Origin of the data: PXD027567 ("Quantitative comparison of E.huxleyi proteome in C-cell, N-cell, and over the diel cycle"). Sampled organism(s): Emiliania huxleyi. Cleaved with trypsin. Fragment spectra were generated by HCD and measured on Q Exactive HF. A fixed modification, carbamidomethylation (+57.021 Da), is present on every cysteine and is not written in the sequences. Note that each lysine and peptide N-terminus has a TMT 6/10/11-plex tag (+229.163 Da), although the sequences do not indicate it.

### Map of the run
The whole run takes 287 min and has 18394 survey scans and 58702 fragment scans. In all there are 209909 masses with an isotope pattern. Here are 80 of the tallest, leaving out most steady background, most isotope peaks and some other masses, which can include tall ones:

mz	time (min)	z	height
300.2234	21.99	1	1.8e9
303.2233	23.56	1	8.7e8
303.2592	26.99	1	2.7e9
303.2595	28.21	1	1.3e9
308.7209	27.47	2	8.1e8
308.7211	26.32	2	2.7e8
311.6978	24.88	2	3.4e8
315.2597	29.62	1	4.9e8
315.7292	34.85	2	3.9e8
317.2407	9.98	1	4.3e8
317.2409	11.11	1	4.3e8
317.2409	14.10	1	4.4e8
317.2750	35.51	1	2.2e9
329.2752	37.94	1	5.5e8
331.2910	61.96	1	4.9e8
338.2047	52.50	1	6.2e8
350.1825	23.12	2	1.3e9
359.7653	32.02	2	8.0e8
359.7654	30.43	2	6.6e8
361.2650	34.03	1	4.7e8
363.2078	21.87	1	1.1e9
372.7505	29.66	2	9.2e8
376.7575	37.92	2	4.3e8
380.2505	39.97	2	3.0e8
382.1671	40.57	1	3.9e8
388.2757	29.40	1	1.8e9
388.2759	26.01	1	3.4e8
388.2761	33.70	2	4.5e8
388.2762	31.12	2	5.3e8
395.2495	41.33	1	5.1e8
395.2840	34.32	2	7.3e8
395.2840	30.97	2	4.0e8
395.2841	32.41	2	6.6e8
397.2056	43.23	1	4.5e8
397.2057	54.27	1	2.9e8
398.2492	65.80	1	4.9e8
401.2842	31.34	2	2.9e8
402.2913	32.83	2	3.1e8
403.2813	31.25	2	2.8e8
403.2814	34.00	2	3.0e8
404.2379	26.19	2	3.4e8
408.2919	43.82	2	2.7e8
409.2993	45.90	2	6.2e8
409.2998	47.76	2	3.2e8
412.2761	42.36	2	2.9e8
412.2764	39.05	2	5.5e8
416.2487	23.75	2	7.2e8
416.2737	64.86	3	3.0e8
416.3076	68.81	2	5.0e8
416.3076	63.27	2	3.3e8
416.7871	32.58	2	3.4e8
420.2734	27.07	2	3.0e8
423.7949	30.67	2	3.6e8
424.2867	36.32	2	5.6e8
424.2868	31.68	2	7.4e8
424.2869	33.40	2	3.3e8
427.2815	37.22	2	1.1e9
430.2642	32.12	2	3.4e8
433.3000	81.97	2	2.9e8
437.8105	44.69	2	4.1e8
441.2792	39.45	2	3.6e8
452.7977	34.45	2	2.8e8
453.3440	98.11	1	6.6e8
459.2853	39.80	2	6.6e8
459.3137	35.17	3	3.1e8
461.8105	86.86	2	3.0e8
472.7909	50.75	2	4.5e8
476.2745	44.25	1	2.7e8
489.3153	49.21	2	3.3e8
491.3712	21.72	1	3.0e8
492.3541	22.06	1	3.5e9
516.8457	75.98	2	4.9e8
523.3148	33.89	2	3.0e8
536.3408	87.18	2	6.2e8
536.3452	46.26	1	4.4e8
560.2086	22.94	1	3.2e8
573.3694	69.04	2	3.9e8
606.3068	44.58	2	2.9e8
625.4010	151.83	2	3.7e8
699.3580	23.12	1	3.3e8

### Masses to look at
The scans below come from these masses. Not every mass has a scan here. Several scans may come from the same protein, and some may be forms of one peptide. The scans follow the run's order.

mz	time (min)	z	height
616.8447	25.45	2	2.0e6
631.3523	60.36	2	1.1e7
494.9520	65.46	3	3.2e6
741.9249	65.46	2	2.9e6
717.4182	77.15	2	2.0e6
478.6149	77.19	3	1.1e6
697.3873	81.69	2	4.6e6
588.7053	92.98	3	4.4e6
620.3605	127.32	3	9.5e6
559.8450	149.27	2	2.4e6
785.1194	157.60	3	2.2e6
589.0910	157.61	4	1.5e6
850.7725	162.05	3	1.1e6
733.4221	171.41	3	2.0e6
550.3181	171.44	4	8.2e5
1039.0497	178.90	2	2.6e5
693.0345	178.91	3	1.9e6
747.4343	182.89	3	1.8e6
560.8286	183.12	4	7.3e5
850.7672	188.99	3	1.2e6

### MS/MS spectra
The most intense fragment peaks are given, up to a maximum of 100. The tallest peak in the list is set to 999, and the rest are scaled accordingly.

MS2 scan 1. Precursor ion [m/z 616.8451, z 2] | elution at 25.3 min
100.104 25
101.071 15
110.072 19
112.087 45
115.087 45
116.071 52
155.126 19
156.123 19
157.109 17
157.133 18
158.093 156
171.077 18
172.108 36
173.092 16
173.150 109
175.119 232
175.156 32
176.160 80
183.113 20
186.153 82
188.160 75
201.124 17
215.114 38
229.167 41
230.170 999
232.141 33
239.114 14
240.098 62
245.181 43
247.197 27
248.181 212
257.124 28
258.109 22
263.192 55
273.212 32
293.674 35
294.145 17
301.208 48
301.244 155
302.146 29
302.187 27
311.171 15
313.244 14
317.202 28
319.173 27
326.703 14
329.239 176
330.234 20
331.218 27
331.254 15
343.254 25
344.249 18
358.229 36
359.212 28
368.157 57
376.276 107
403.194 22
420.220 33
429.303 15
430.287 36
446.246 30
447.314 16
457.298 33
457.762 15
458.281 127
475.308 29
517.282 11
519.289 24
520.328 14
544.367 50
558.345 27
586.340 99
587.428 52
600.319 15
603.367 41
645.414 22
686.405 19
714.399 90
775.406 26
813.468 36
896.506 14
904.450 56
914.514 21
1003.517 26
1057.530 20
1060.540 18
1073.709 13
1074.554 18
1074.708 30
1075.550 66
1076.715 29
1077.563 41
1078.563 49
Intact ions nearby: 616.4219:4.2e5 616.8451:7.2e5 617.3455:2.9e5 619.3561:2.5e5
Annotation: y1 +R (175.119), y2 +G (232.141), y3 +S (319.173), y4 +T (420.220), y5 +V (519.289), y7 +QQ (775.406), y8 +E (904.450), b1 +V (329.239), b2 +E (458.281), b3 +Q (586.340), b4 +Q (714.399), b5 +V (813.468), b6 +T (914.514), y1-H2O (157.109), y1-NH3 (158.093), y2-NH3 (215.114), y3-NH3 (302.146), y4-NH3 (403.194), b6-H2O (896.506), a1 (301.244), a2 (430.287), a3 (558.345), a4 (686.405), imm(Q) (101.071), imm(R-NH3) (112.087), cleaved tag (230.170)
Proposed peptide: VEQQVTSGR
Estimated confidence: 99%
Protein: Uncharacterized protein (EMIHUDRAFT_432160, R1EJE6)

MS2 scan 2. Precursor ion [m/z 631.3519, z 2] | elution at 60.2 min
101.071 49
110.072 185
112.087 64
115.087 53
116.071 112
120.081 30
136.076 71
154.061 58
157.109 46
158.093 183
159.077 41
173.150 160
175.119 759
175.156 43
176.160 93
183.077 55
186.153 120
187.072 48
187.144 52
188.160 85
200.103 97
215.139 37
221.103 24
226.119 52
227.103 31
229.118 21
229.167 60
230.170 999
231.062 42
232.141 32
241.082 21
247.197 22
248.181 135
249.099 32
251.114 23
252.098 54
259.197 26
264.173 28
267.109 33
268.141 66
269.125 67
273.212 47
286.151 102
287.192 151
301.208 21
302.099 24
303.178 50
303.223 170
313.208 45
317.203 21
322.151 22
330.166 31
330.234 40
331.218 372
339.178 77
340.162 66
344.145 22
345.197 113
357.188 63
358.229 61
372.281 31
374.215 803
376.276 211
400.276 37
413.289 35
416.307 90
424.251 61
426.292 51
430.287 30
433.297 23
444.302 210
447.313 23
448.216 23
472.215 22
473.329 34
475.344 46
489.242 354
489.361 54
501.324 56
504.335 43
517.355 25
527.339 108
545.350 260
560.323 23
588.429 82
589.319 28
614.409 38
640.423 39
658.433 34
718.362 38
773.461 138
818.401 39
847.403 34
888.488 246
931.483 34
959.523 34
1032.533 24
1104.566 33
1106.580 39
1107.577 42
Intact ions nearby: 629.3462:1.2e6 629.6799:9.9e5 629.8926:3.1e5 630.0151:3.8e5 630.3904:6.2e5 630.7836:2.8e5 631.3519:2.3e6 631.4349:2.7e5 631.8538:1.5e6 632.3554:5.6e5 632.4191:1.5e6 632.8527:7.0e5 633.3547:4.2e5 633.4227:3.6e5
Annotation: y1 +R (175.119), y2 +Q (303.178), y3 +A (374.215), y4 +D (489.242), y7 +TID (818.401), y8 +I (931.483), b1 +T (331.218), b2 +I (444.302), b3 +T (545.350), b4 +I (658.433), b5 +D (773.461), b6 +D (888.488), b7 +A (959.523), y1-H2O (157.109), y1-NH3 (158.093), y2-NH3 (286.151), y3-NH3 (357.188), y4-NH3 (472.215), b2-H2O (426.292), b3-H2O (527.339), b4-H2O (640.423), a1 (303.223), a2 (416.307), a3 (517.355), internal DA-CO (159.077), internal DA (187.072), internal IT-CO (187.144), internal AQ (200.103), internal IT (215.139), internal ID (229.118), internal DD (231.062), internal DDA (302.099), internal TID (330.166), internal IDD (344.145), imm(Q) (101.071), imm(R-NH3) (112.087), cleaved tag (230.170)
Proposed peptide: TITIDDAQR
Estimated confidence: 99%
Protein: EF-hand domain-containing protein (EMIHUDRAFT_463727, R1E489)

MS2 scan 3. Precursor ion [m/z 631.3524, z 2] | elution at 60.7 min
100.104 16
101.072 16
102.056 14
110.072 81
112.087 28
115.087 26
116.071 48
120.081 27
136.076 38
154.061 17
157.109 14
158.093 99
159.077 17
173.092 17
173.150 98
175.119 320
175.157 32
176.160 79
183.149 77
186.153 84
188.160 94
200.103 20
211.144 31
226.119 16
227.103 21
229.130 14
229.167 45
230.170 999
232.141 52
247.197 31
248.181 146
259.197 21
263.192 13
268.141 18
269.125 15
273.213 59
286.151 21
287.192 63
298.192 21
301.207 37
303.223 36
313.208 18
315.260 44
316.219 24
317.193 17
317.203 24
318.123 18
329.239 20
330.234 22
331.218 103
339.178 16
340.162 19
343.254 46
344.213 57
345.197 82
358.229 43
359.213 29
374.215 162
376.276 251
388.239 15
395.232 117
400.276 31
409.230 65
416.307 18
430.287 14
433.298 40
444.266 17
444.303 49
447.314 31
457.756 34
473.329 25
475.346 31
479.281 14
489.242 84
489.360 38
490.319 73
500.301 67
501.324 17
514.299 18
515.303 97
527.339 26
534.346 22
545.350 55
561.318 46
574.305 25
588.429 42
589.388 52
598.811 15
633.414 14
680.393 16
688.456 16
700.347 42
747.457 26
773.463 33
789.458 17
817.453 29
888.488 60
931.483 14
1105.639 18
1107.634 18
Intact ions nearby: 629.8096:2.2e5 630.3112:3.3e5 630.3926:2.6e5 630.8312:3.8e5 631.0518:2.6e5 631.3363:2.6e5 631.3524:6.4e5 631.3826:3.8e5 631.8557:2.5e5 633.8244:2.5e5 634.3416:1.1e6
The same precursor as scan 2. The peaks in common include that scan's b2, b3, b5, b6, y1, y3, y4 and y8.
Annotation: y1 +R (175.119), y3 +AQ (374.215), y4 +D (489.242), y8 (931.483), b1 +T (331.218), b2 +I (444.303), b3 +T (545.350), b5 +ID (773.463), b6 +D (888.488), y1-H2O (157.109), y1-NH3 (158.093), y2-NH3 (286.151), b3-H2O (527.339), a1 (303.223), a2 (416.307), imm(Q) (101.072), imm(R-NH3) (112.087), cleaved tag (230.170)
Proposed peptide: TITIDDAQR
Estimated confidence: 98%
Protein: EF-hand domain-containing protein (EMIHUDRAFT_463727, R1E489)

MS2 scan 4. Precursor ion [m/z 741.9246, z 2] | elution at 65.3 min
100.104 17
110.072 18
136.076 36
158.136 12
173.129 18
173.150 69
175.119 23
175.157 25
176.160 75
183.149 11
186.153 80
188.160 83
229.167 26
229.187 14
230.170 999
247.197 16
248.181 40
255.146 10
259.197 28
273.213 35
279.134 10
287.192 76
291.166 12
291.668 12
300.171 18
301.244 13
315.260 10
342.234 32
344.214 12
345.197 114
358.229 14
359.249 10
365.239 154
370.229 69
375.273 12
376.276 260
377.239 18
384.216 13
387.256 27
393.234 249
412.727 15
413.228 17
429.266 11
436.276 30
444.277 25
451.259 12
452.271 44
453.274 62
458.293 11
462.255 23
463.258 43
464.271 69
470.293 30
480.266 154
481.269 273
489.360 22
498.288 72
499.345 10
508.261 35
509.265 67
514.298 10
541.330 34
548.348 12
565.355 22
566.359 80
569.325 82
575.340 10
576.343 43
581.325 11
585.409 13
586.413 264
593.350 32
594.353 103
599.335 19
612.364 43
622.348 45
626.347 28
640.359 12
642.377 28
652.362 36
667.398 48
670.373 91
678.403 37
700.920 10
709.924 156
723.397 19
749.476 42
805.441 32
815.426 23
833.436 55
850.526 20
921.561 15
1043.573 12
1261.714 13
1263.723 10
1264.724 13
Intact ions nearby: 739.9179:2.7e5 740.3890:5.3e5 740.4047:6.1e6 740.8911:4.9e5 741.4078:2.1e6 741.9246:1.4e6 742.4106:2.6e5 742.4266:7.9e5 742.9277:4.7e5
Annotation: y1 +K (376.276), y2 +I (489.360), y3 +P (586.413), y4 +Y (749.476), y5 +T (850.526), y6 +A (921.561), b1 +G (287.192), y1-NH3 (359.249), b2-CH4SO (370.229), b3-CH4SO (498.288), b4-CH4SO (569.325), b5-CH4SO (670.373), b6-CH4SO (833.436), b8-CH4SO (1043.573), a1 (259.197), parent-CH4SO++ (709.924), imm(Y) (136.076), cleaved tag (230.170)
Proposed peptide: GM(ox)QATYPIK
Estimated confidence: 99%
Protein: Translocon Sec61/SecY plug domain-containing protein (EMIHUDRAFT_457349, R1CUC6)

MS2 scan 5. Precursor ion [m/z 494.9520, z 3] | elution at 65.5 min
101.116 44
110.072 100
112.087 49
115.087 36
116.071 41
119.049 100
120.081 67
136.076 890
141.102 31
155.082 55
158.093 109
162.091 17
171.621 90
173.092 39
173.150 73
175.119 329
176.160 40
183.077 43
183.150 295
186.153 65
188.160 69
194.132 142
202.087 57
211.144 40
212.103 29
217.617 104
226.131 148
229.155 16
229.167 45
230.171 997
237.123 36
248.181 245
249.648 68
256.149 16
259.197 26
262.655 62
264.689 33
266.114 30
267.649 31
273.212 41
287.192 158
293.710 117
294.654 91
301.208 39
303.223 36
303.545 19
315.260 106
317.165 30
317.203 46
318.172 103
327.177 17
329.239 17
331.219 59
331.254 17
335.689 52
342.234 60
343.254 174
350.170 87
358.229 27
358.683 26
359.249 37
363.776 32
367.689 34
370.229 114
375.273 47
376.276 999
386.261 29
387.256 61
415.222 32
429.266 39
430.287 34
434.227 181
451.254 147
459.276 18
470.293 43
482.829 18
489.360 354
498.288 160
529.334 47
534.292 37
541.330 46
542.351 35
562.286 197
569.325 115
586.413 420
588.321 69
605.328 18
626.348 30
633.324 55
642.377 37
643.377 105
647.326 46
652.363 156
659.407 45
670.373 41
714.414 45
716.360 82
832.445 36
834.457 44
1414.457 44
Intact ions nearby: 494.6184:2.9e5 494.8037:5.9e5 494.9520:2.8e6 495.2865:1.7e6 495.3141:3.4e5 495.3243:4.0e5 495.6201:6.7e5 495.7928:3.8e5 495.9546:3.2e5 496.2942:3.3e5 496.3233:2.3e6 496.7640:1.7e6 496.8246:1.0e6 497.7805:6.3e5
Same neutral mass as scan 4, in a different charge state and at about the same time. Recurring here: scan 4's b1, y1, y2 and y3.
Annotation: y1 +K (376.276), y2 +I (489.360), y3 +P (586.413), y3++ (293.710), b1 +G (287.192), b2 +M(ox) (434.227), b3 +Q (562.286), b4 +A (633.324), y1-NH3 (359.249), b2-CH4SO (370.229), b3-CH4SO (498.288), b4-CH4SO (569.325), b5-CH4SO (670.373), b5-H2O (716.360), a1 (259.197), a3 (534.292), a4 (605.328), imm(Y) (136.076), cleaved tag (230.171)
Proposed peptide: GM(ox)QATYPIK
Estimated confidence: 99%
Protein: Translocon Sec61/SecY plug domain-containing protein (EMIHUDRAFT_457349, R1CUC6)

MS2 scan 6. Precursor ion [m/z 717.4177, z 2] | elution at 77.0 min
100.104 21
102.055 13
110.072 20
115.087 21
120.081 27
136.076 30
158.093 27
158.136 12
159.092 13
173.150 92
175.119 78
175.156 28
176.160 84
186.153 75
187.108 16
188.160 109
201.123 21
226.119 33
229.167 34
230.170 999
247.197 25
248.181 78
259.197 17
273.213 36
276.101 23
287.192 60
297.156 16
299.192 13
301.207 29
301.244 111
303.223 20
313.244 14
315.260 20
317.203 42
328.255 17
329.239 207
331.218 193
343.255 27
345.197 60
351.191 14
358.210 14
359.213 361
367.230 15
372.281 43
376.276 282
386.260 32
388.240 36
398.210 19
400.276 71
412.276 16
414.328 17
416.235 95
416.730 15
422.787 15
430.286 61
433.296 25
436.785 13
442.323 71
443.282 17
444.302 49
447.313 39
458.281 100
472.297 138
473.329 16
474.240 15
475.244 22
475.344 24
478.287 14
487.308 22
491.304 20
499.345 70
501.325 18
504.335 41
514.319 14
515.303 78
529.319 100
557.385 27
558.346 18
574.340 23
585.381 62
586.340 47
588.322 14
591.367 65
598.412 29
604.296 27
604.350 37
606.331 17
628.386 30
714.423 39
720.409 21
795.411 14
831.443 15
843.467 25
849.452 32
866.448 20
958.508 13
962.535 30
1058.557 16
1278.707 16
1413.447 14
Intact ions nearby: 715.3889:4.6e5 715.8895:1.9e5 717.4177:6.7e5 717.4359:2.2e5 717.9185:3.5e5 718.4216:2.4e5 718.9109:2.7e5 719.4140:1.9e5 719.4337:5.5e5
Annotation: y1 +K (376.276), y2 +A (447.313), y3 +G (504.335), y4 +S (591.367), y5 +E (720.409), y6 +E (849.452), y7 +I (962.535), b1 +E (359.213), b2 +I (472.297), b3 +I (585.381), b4 +E (714.423), b5 +E (843.467), b8 +SGA (1058.557), y2-NH3 (430.286), y3-NH3 (487.308), y4-NH3 (574.340), y6-H2O (831.443), a1 (331.218), a2 (444.302), a3 (557.385), imm(E) (102.055), cleaved tag (230.170)
Proposed peptide: EIIEESGAK
Estimated confidence: 99%
Protein: EF-hand domain-containing protein (EMIHUDRAFT_463727, R1E489)

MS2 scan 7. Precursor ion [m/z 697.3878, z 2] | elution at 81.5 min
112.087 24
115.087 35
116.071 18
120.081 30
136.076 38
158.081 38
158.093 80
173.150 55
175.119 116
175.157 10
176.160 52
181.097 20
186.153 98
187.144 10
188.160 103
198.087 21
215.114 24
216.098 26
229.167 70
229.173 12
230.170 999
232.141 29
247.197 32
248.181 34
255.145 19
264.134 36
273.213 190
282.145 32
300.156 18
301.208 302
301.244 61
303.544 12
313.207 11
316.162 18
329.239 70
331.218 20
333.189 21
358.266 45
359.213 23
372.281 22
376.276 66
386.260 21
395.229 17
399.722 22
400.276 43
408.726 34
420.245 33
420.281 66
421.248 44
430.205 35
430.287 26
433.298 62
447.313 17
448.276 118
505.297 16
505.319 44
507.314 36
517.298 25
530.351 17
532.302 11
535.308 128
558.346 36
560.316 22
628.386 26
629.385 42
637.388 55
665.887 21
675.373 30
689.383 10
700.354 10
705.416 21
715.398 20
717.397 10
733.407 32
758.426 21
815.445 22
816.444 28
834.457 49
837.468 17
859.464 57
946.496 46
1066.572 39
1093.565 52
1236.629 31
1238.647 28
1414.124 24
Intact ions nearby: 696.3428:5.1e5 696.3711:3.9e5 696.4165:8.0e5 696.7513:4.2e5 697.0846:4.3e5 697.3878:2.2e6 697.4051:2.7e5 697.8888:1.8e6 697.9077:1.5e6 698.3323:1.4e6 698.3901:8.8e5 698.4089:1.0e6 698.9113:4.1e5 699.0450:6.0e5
Annotation: y1 +R (175.119), y2 +G (232.141), y3 +T (333.189), y5 +IN (560.316), y8 +PTT (859.464), y9 +S (946.496), y10 +F (1093.565), b1 +A (301.208), b2 +F (448.276), b3 +S (535.308), b5 +PT (733.407), b6 +T (834.457), y1-NH3 (158.093), y2-NH3 (215.114), y3-NH3 (316.162), y4-NH3 (430.205), b3-H2O (517.298), b5-H2O (715.398), b6-H2O (816.444), a1 (273.213), a2 (420.281), a3 (507.314), a5 (705.416), internal PTT-H2O (282.145), internal PTT (300.156), imm(R-NH3) (112.087), imm(F) (120.081), cleaved tag (230.170)
Proposed peptide: AFSPTTINTGR
Estimated confidence: 99%
Protein: Translocon Sec61/SecY plug domain-containing protein (EMIHUDRAFT_457349, R1CUC6)
Probable co-eluting peptide: VTQAEGFGK, charge 2, m/z 697.91; its peaks: y1 (376.276), b2 (430.287), y2 (433.298), b3 (558.346), b4 (629.385), y4 (637.388), b5 (758.426), b6 (815.445), y6 (837.468), y8 (1066.572)

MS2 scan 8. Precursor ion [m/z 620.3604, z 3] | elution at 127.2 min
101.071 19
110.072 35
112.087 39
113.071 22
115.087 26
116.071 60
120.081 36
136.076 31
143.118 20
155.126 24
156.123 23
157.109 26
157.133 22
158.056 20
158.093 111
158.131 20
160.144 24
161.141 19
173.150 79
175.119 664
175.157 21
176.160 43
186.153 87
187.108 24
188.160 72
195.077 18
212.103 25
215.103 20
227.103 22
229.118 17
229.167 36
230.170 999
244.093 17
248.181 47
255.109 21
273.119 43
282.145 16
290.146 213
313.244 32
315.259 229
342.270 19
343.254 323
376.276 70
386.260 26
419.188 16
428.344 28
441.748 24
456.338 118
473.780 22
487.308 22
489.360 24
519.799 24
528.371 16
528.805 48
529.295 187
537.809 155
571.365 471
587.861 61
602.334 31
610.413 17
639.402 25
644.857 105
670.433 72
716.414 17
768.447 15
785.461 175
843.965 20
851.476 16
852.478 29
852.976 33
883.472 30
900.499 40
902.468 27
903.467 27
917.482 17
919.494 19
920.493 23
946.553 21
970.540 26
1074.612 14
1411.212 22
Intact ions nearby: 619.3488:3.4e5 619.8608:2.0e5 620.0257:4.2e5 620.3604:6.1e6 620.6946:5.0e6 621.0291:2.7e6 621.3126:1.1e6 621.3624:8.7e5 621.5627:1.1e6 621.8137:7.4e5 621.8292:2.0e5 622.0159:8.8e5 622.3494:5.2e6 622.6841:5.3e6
Annotation: y1 +R (175.119), y2 +D (290.146), y3 +E (419.188), y6 +GLK (946.553), y6++ (473.780), y7 +Q (1074.612), y7++ (537.809), y9++ +VD (644.857), b1 +I (343.254), b2 +I (456.338), b3 +D (571.365), b4 +V (670.433), b5 +D (785.461), b7 +QG (970.540), y1-H2O (157.109), y1-NH3 (158.093), y2-NH3 (273.119), y7-H2O++ (528.805), y7-NH3++ (529.295), a1 (315.259), a2 (428.344), internal DV-CO (187.108), internal DV (215.103), internal ID (229.118), internal DQ (244.093), internal KE (487.308), internal GLK (528.371), internal KED (602.334), imm(Q) (101.071), imm(R-NH3) (112.087), cleaved tag (230.170)
Proposed peptide: IIDVDQGLKEDR
Estimated confidence: 99%
Protein: Translocon Sec61/SecY plug domain-containing protein (EMIHUDRAFT_457349, R1CUC6)

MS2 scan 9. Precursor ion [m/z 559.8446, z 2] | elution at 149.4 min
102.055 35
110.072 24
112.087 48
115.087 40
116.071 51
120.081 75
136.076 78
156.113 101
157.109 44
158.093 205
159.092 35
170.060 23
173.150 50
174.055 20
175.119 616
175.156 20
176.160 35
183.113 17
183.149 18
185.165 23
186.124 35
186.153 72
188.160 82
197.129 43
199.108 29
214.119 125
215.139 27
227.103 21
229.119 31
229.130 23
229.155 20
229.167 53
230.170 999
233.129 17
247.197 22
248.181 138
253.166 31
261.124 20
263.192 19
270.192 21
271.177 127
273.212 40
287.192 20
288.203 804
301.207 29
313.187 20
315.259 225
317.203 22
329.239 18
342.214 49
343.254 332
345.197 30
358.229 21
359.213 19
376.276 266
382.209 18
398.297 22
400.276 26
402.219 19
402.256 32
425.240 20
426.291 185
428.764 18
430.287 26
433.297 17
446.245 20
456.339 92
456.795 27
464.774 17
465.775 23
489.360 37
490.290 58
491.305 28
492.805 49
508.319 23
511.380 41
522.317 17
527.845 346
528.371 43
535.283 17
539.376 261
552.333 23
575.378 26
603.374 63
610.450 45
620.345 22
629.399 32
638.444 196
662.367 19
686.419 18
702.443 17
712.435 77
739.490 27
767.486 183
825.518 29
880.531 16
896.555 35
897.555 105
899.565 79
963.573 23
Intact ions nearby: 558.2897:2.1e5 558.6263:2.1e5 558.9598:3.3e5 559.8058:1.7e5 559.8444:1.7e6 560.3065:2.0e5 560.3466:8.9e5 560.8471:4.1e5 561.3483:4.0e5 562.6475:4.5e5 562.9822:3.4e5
Annotation: y1 +R (175.119), y2 +L (288.203), y5 +LVE (629.399), b1 +L (343.254), b2 +M(ox) (490.290), b3 +L (603.374), b4 +V (702.443), y1-H2O (157.109), y1-NH3 (158.093), y2-H2O (270.192), y2-NH3 (271.177), y6-CH4SO (712.435), b2-CH4SO (426.291), b3-CH4SO (539.376), b4-CH4SO (638.444), b5-CH4SO (767.486), a1 (315.259), a3 (575.378), parent-CH4SO++ (527.845), imm(E) (102.055), imm(R-NH3) (112.087), cleaved tag (230.170)
Proposed peptide: LM(ox)LVELR
Estimated confidence: 80%
Protein: Uncharacterized protein (EMIHUDRAFT_432160, R1EJE6), if the peptide is right

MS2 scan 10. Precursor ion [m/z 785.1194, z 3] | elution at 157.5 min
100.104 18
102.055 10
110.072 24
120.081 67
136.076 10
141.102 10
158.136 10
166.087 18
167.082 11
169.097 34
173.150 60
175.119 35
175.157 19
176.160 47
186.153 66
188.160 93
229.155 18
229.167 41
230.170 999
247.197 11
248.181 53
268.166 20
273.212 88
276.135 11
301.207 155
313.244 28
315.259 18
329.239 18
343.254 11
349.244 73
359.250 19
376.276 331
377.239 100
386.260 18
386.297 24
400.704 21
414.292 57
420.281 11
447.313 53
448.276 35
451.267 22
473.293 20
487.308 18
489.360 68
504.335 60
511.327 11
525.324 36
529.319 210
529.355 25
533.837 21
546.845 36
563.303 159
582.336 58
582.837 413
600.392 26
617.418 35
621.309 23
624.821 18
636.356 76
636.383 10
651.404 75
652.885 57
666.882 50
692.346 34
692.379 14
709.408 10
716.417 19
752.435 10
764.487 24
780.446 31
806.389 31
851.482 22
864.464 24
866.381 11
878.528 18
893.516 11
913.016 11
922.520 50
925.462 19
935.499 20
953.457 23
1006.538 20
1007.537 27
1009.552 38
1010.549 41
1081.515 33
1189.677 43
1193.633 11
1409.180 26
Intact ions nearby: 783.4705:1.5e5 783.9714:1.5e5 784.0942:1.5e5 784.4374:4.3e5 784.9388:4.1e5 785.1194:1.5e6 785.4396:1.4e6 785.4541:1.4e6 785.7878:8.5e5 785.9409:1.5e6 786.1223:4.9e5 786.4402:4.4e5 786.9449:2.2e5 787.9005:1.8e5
Annotation: y1 +K (376.276), y2 +Q (504.335), y3 +F (651.404), y4 +E (780.446), y5 +A (851.482), y6 +A (922.520), y9 +PAV (1189.677), y12++ +YKD (913.016), b1 +A (301.207), b2 +I (414.292), b3 +D (529.319), b4 +Y (692.379), b5++ +K (525.324), b6++ +D (582.837), b8++ +PA (666.882), b9++ +V (716.417), y1-NH3 (359.250), y2-NH3 (487.308), a1 (273.212), a2 (386.297), internal PAV (268.166), internal DYK (636.356), imm(E) (102.055), imm(F) (120.081), imm(Y) (136.076), cleaved tag (230.170)
Proposed peptide: AIDYKDPAVAAEFQK
Estimated confidence: 99%
Protein: Uncharacterized protein (EMIHUDRAFT_432160, R1EJE6)

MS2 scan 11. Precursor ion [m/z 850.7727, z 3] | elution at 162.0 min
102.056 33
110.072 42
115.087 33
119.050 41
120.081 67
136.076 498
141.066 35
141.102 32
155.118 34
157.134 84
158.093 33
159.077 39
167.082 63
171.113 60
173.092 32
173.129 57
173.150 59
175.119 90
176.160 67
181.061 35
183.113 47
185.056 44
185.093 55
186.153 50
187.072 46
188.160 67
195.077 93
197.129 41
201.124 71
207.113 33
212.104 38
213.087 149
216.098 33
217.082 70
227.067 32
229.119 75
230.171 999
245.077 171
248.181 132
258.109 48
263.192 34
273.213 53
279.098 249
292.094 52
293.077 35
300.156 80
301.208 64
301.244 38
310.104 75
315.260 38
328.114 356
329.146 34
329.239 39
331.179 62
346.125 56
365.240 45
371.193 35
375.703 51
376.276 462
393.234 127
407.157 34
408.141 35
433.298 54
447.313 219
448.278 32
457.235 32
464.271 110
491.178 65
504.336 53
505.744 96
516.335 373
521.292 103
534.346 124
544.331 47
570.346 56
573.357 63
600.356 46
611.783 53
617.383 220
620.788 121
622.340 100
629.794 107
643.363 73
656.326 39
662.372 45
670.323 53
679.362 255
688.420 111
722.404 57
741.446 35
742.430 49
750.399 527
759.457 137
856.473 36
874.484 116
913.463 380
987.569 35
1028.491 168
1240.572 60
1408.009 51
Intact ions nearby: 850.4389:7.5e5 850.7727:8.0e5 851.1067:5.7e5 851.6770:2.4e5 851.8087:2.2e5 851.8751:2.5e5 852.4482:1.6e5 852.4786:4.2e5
Annotation: y1 +K (376.276), y2 +A (447.313), y3 +S (534.346), b1 +Y (393.234), b2 +A (464.271), b3 +G (521.292), b4 +T (622.340), b5 +G (679.362), b6 +A (750.399), b7 +Y (913.463), b8 +D (1028.491), y3-H2O (516.335), y4-CH4SO (617.383), y5-CH4SO (688.420), y6-CH4SO (759.457), y7-CH4SO (874.484), y8-CH4SO (987.569), b10-H2O (1240.572), a1 (365.240), a6 (722.404), internal GTG (216.098), internal DAA (258.109), internal AID (300.156), internal DET-H2O (328.114), internal DET (346.125), internal AAID (371.193), internal GAYD (407.157), internal YDE (408.141), imm(E) (102.056), imm(Y) (136.076), cleaved tag (230.171)
Proposed peptide: YAGTGAYDETVAAIDAAM(ox)SAK
Estimated confidence: 90%
Protein: Uncharacterized protein (EMIHUDRAFT_432160, R1EJE6)

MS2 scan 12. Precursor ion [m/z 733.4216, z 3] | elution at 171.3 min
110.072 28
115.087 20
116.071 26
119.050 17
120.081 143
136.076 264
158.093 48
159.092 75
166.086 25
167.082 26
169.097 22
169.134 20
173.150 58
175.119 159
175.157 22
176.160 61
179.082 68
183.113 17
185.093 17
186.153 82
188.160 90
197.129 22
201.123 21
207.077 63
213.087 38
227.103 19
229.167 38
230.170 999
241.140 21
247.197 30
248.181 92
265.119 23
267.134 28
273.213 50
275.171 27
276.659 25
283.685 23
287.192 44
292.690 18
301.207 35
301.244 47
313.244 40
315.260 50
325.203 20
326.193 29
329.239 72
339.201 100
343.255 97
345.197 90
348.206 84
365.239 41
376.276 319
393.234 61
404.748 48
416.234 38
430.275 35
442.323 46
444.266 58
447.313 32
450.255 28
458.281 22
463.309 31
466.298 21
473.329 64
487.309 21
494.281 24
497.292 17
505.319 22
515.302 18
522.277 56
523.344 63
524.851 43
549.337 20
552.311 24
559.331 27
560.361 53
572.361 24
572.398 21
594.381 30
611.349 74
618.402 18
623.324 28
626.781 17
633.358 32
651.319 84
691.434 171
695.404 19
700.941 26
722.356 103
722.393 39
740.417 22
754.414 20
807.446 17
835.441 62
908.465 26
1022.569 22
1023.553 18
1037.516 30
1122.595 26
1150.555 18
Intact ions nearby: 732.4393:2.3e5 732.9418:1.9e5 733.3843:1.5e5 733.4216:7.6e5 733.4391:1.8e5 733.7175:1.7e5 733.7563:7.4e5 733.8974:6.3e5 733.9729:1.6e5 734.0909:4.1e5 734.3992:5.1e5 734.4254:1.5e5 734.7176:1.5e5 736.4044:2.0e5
Annotation: y1 +K (376.276), y2 +F (523.344), y3 +A (594.381), y4 +P (691.434), y5++ +K (524.851), b1 +Y (393.234), b2 +E (522.277), b3 +E (651.319), b4 +A (722.356), b5 +L (835.441), b7 +WE (1150.555), b8++ +K (754.414), a1 (365.239), a2 (494.281), a3 (623.324), a5 (807.446), imm(F) (120.081), imm(Y) (136.076), imm(W) (159.092), cleaved tag (230.170)
Proposed peptide: YEEALWEKPAFK
Estimated confidence: 99%
Protein: Uncharacterized protein (EMIHUDRAFT_432160, R1EJE6)

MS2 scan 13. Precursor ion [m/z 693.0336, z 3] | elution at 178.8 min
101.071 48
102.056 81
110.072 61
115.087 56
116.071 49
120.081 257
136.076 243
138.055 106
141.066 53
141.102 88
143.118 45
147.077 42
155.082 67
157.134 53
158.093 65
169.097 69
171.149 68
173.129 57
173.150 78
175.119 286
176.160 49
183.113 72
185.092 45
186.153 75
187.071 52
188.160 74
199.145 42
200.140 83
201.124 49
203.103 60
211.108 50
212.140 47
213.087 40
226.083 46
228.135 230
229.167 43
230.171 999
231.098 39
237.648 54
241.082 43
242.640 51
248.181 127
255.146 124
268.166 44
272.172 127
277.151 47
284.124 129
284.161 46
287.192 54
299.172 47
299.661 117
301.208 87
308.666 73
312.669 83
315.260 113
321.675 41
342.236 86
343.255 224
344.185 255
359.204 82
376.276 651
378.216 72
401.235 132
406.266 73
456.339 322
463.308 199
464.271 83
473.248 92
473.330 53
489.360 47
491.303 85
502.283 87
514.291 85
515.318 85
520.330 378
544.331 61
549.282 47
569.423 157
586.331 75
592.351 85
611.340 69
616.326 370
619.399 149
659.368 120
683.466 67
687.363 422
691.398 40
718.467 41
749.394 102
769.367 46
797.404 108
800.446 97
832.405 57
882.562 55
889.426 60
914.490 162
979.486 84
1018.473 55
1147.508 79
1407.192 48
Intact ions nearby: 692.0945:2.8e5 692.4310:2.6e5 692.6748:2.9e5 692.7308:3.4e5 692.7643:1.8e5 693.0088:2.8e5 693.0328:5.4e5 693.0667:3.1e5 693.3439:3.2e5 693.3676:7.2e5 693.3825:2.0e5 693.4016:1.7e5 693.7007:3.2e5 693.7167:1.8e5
Annotation: y1 +R (175.119), y2 +P (272.172), y3 +S (359.204), y4 +N (473.248), y5 +L (586.331), y6 +Y (749.394), y8 +TE (979.486), b1 +G (287.192), b2 +N (401.235), b3 +T (502.283), b4 +N (616.326), b5 +A (687.363), b6 +L (800.446), b7 +N (914.490), y1-NH3 (158.093), y2-NH3 (255.146), a5 (659.368), internal NAL (299.172), imm(E) (102.056), imm(Y) (136.076), cleaved tag (230.171)
Proposed peptide: GNTNALNLATEYLNSPR
Estimated confidence: 99%
Protein: Uncharacterized protein (EMIHUDRAFT_432160, R1EJE6)

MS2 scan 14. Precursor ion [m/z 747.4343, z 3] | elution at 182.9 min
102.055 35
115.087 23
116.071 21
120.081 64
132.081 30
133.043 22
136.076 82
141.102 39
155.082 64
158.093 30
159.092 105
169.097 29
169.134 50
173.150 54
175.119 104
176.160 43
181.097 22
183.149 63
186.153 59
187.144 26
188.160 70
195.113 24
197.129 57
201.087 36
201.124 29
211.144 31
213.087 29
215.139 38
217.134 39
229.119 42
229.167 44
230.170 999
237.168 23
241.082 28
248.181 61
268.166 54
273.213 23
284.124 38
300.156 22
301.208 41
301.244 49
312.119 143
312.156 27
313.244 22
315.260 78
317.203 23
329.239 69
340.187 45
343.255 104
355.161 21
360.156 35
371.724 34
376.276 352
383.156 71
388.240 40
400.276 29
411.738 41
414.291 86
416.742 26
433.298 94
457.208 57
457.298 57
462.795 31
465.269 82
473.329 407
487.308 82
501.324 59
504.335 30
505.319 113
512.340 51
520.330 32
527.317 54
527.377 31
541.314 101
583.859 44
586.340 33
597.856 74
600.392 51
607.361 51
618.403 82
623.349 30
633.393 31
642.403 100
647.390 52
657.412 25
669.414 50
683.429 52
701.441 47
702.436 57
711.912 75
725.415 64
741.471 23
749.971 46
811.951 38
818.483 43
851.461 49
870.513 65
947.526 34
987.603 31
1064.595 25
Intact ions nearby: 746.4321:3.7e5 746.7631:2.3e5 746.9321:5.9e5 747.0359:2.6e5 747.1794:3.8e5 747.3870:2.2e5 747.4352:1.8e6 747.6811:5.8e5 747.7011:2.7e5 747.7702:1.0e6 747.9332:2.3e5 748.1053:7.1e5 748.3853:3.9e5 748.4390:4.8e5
Annotation: y1 +K (376.276), y2 +E (505.319), y3 +I (618.403), y5 +AE (818.483), y6 +E (947.526), b1 +V (329.239), b2 +Q (457.298), b3 +E (586.340), b4++ +R (371.724), b7++ +PIE (541.314), b8++ +L (597.856), b9++ +V (647.390), b10++ +E (711.912), b12++ +AE (811.951), y2-H2O (487.308), y3-H2O (600.392), b4-NH3 (725.415), b5-NH3++ (411.738), b7-NH3 (1064.595), a1 (301.244), internal VEA (300.156), internal PIE (340.187), imm(E) (102.055), cleaved tag (230.170)
Proposed peptide: VQERPIELVEAEIEK
Estimated confidence: 99%
Protein: Uncharacterized protein (EMIHUDRAFT_432160, R1EJE6)
Probable co-eluting peptide: GLSLTLDCETPAPGKPGLLSSGK, charge 4, m/z 747.18; its peaks: b2 (400.276), y2 (433.298), y3 (520.330), y4 (607.361), b5 (701.441), y8 (987.603)

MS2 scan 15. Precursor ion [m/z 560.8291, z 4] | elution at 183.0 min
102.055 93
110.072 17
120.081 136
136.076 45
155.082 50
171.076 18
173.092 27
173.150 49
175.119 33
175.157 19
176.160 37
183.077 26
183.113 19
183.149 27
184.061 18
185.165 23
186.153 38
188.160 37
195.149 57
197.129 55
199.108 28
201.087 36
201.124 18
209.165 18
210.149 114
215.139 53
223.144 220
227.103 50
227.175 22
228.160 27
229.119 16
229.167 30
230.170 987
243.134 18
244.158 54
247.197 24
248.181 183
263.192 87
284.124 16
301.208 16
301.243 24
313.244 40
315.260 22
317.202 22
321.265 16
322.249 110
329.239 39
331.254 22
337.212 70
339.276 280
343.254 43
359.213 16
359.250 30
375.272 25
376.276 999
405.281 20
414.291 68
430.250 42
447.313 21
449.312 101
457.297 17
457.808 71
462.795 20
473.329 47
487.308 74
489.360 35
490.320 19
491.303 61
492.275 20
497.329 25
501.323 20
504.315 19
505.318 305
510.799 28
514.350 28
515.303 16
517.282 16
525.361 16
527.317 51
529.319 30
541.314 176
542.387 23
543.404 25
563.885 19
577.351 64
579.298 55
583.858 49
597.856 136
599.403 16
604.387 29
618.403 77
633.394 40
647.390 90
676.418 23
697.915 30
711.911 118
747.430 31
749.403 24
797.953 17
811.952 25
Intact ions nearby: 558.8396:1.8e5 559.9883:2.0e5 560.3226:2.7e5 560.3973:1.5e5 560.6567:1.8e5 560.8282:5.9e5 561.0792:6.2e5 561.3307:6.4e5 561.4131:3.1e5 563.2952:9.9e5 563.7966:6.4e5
Same neutral mass as scan 14, in a different charge state and at about the same time. The peaks in common include scan 14's b7++, b8++, b9++, b10++, b12++, y1, y2 and y3.
Annotation: y1 +K (376.276), y2 +E (505.318), y3 +I (618.403), b1 +V (329.239), b2 +Q (457.297), b7++ (541.314), b8++ +L (597.856), b9++ +V (647.390), b10++ +E (711.911), b11++ +A (747.430), b12++ +E (811.952), y1-NH3 (359.250), y2-H2O (487.308), y2-H2O++ (244.158), a1 (301.243), imm(E) (102.055), cleaved tag (230.170)
Proposed peptide: VQERPIELVEAEIEK
Estimated confidence: 99%
Protein: Uncharacterized protein (EMIHUDRAFT_432160, R1EJE6)

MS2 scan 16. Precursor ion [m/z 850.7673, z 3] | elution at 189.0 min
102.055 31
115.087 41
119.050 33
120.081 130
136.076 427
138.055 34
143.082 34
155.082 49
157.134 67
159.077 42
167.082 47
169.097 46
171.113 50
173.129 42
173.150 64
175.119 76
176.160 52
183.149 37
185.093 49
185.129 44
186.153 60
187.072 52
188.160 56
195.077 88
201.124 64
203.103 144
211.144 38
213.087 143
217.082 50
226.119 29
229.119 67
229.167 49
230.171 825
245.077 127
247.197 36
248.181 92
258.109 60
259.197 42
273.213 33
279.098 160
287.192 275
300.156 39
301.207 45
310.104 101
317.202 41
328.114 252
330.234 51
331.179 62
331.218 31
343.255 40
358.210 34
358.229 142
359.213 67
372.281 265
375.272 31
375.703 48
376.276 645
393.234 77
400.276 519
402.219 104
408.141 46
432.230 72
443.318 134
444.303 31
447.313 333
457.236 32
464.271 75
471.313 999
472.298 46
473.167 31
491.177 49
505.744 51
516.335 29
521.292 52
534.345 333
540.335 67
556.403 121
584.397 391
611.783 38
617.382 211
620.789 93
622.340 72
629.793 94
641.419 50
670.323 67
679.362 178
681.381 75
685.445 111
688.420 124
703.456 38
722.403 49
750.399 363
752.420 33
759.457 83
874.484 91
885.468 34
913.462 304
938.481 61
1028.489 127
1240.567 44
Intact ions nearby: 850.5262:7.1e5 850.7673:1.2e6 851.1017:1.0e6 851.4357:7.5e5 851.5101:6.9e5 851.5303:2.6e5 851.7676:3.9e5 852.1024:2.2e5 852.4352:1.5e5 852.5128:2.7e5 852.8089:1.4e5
Same precursor as scan 11, but 27 min later. The peaks in common include scan 11's b4, b5, b6, b7, b8, y1, y2 and y3.
Annotation: y1 +K (376.276), y2 +A (447.313), y3 +S (534.345), y4 +M(ox) (681.381), y5 +A (752.420), y7 +DA (938.481), b1 +Y (393.234), b2 +A (464.271), b3 +G (521.292), b4 +T (622.340), b5 +G (679.362), b6 +A (750.399), b7 +Y (913.462), b8 +D (1028.489), y3-H2O (516.335), y4-CH4SO (617.382), y5-CH4SO (688.420), y6-CH4SO (759.457), y7-CH4SO (874.484), b10-H2O (1240.567), a6 (722.403), a7 (885.468), internal DAA (258.109), internal AID (300.156), internal YDE (408.141), imm(E) (102.055), imm(Y) (136.076), cleaved tag (230.171)
Proposed peptide: YAGTGAYDETVAAIDAAM(ox)SAK
Estimated confidence: 99%
Protein: Uncharacterized protein (EMIHUDRAFT_432160, R1EJE6)

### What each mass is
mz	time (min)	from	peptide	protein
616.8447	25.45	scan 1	VEQQVTSGR	Uncharacterized protein (R1EJE6)
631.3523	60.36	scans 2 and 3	TITIDDAQR	EF-hand domain-containing protein (R1E489)
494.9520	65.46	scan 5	GM(ox)QATYPIK	Translocon Sec61/SecY plug domain-containing protein (R1CUC6)
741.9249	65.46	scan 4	GM(ox)QATYPIK	Translocon Sec61/SecY plug domain-containing protein (R1CUC6)
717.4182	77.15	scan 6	EIIEESGAK	EF-hand domain-containing protein (R1E489)
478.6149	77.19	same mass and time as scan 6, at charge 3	EIIEESGAK	EF-hand domain-containing protein (R1E489)
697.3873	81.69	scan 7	AFSPTTINTGR	Translocon Sec61/SecY plug domain-containing protein (R1CUC6)
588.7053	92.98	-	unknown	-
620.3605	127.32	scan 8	IIDVDQGLKEDR	Translocon Sec61/SecY plug domain-containing protein (R1CUC6)
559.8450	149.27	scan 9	LM(ox)LVELR (uncertain)	Uncharacterized protein (R1EJE6), if the peptide is right
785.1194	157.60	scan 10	AIDYKDPAVAAEFQK	Uncharacterized protein (R1EJE6)
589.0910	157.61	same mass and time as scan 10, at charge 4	AIDYKDPAVAAEFQK	Uncharacterized protein (R1EJE6)
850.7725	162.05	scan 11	YAGTGAYDETVAAIDAAM(ox)SAK	Uncharacterized protein (R1EJE6)
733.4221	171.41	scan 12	YEEALWEKPAFK	Uncharacterized protein (R1EJE6)
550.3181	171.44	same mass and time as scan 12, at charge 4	YEEALWEKPAFK	Uncharacterized protein (R1EJE6)
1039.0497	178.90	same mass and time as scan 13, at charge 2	GNTNALNLATEYLNSPR	Uncharacterized protein (R1EJE6)
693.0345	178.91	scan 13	GNTNALNLATEYLNSPR	Uncharacterized protein (R1EJE6)
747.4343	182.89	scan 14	VQERPIELVEAEIEK	Uncharacterized protein (R1EJE6)
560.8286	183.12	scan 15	VQERPIELVEAEIEK	Uncharacterized protein (R1EJE6)
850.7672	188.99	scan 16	YAGTGAYDETVAAIDAAM(ox)SAK	Uncharacterized protein (R1EJE6)

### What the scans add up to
- Scans 1, 10, 11, 12, 13, 14, 15 and 16: 6 peptides of Uncharacterized protein (EMIHUDRAFT_432160, R1EJE6). These scans cover residues 35-64, 111-122, 132-148 and 154-183 of its 257 residues. Scan 9 may belong here too.
- Scans 2, 3 and 6: 2 peptides of EF-hand domain-containing protein (EMIHUDRAFT_463727, R1E489). These scans cover residues 76-84 and 198-206 of its 330 residues.
- Scans 4, 5, 7 and 8: 3 peptides of Translocon Sec61/SecY plug domain-containing protein (EMIHUDRAFT_457349, R1CUC6). These scans cover residues 103-114, 200-210 and 279-287 of its 480 residues.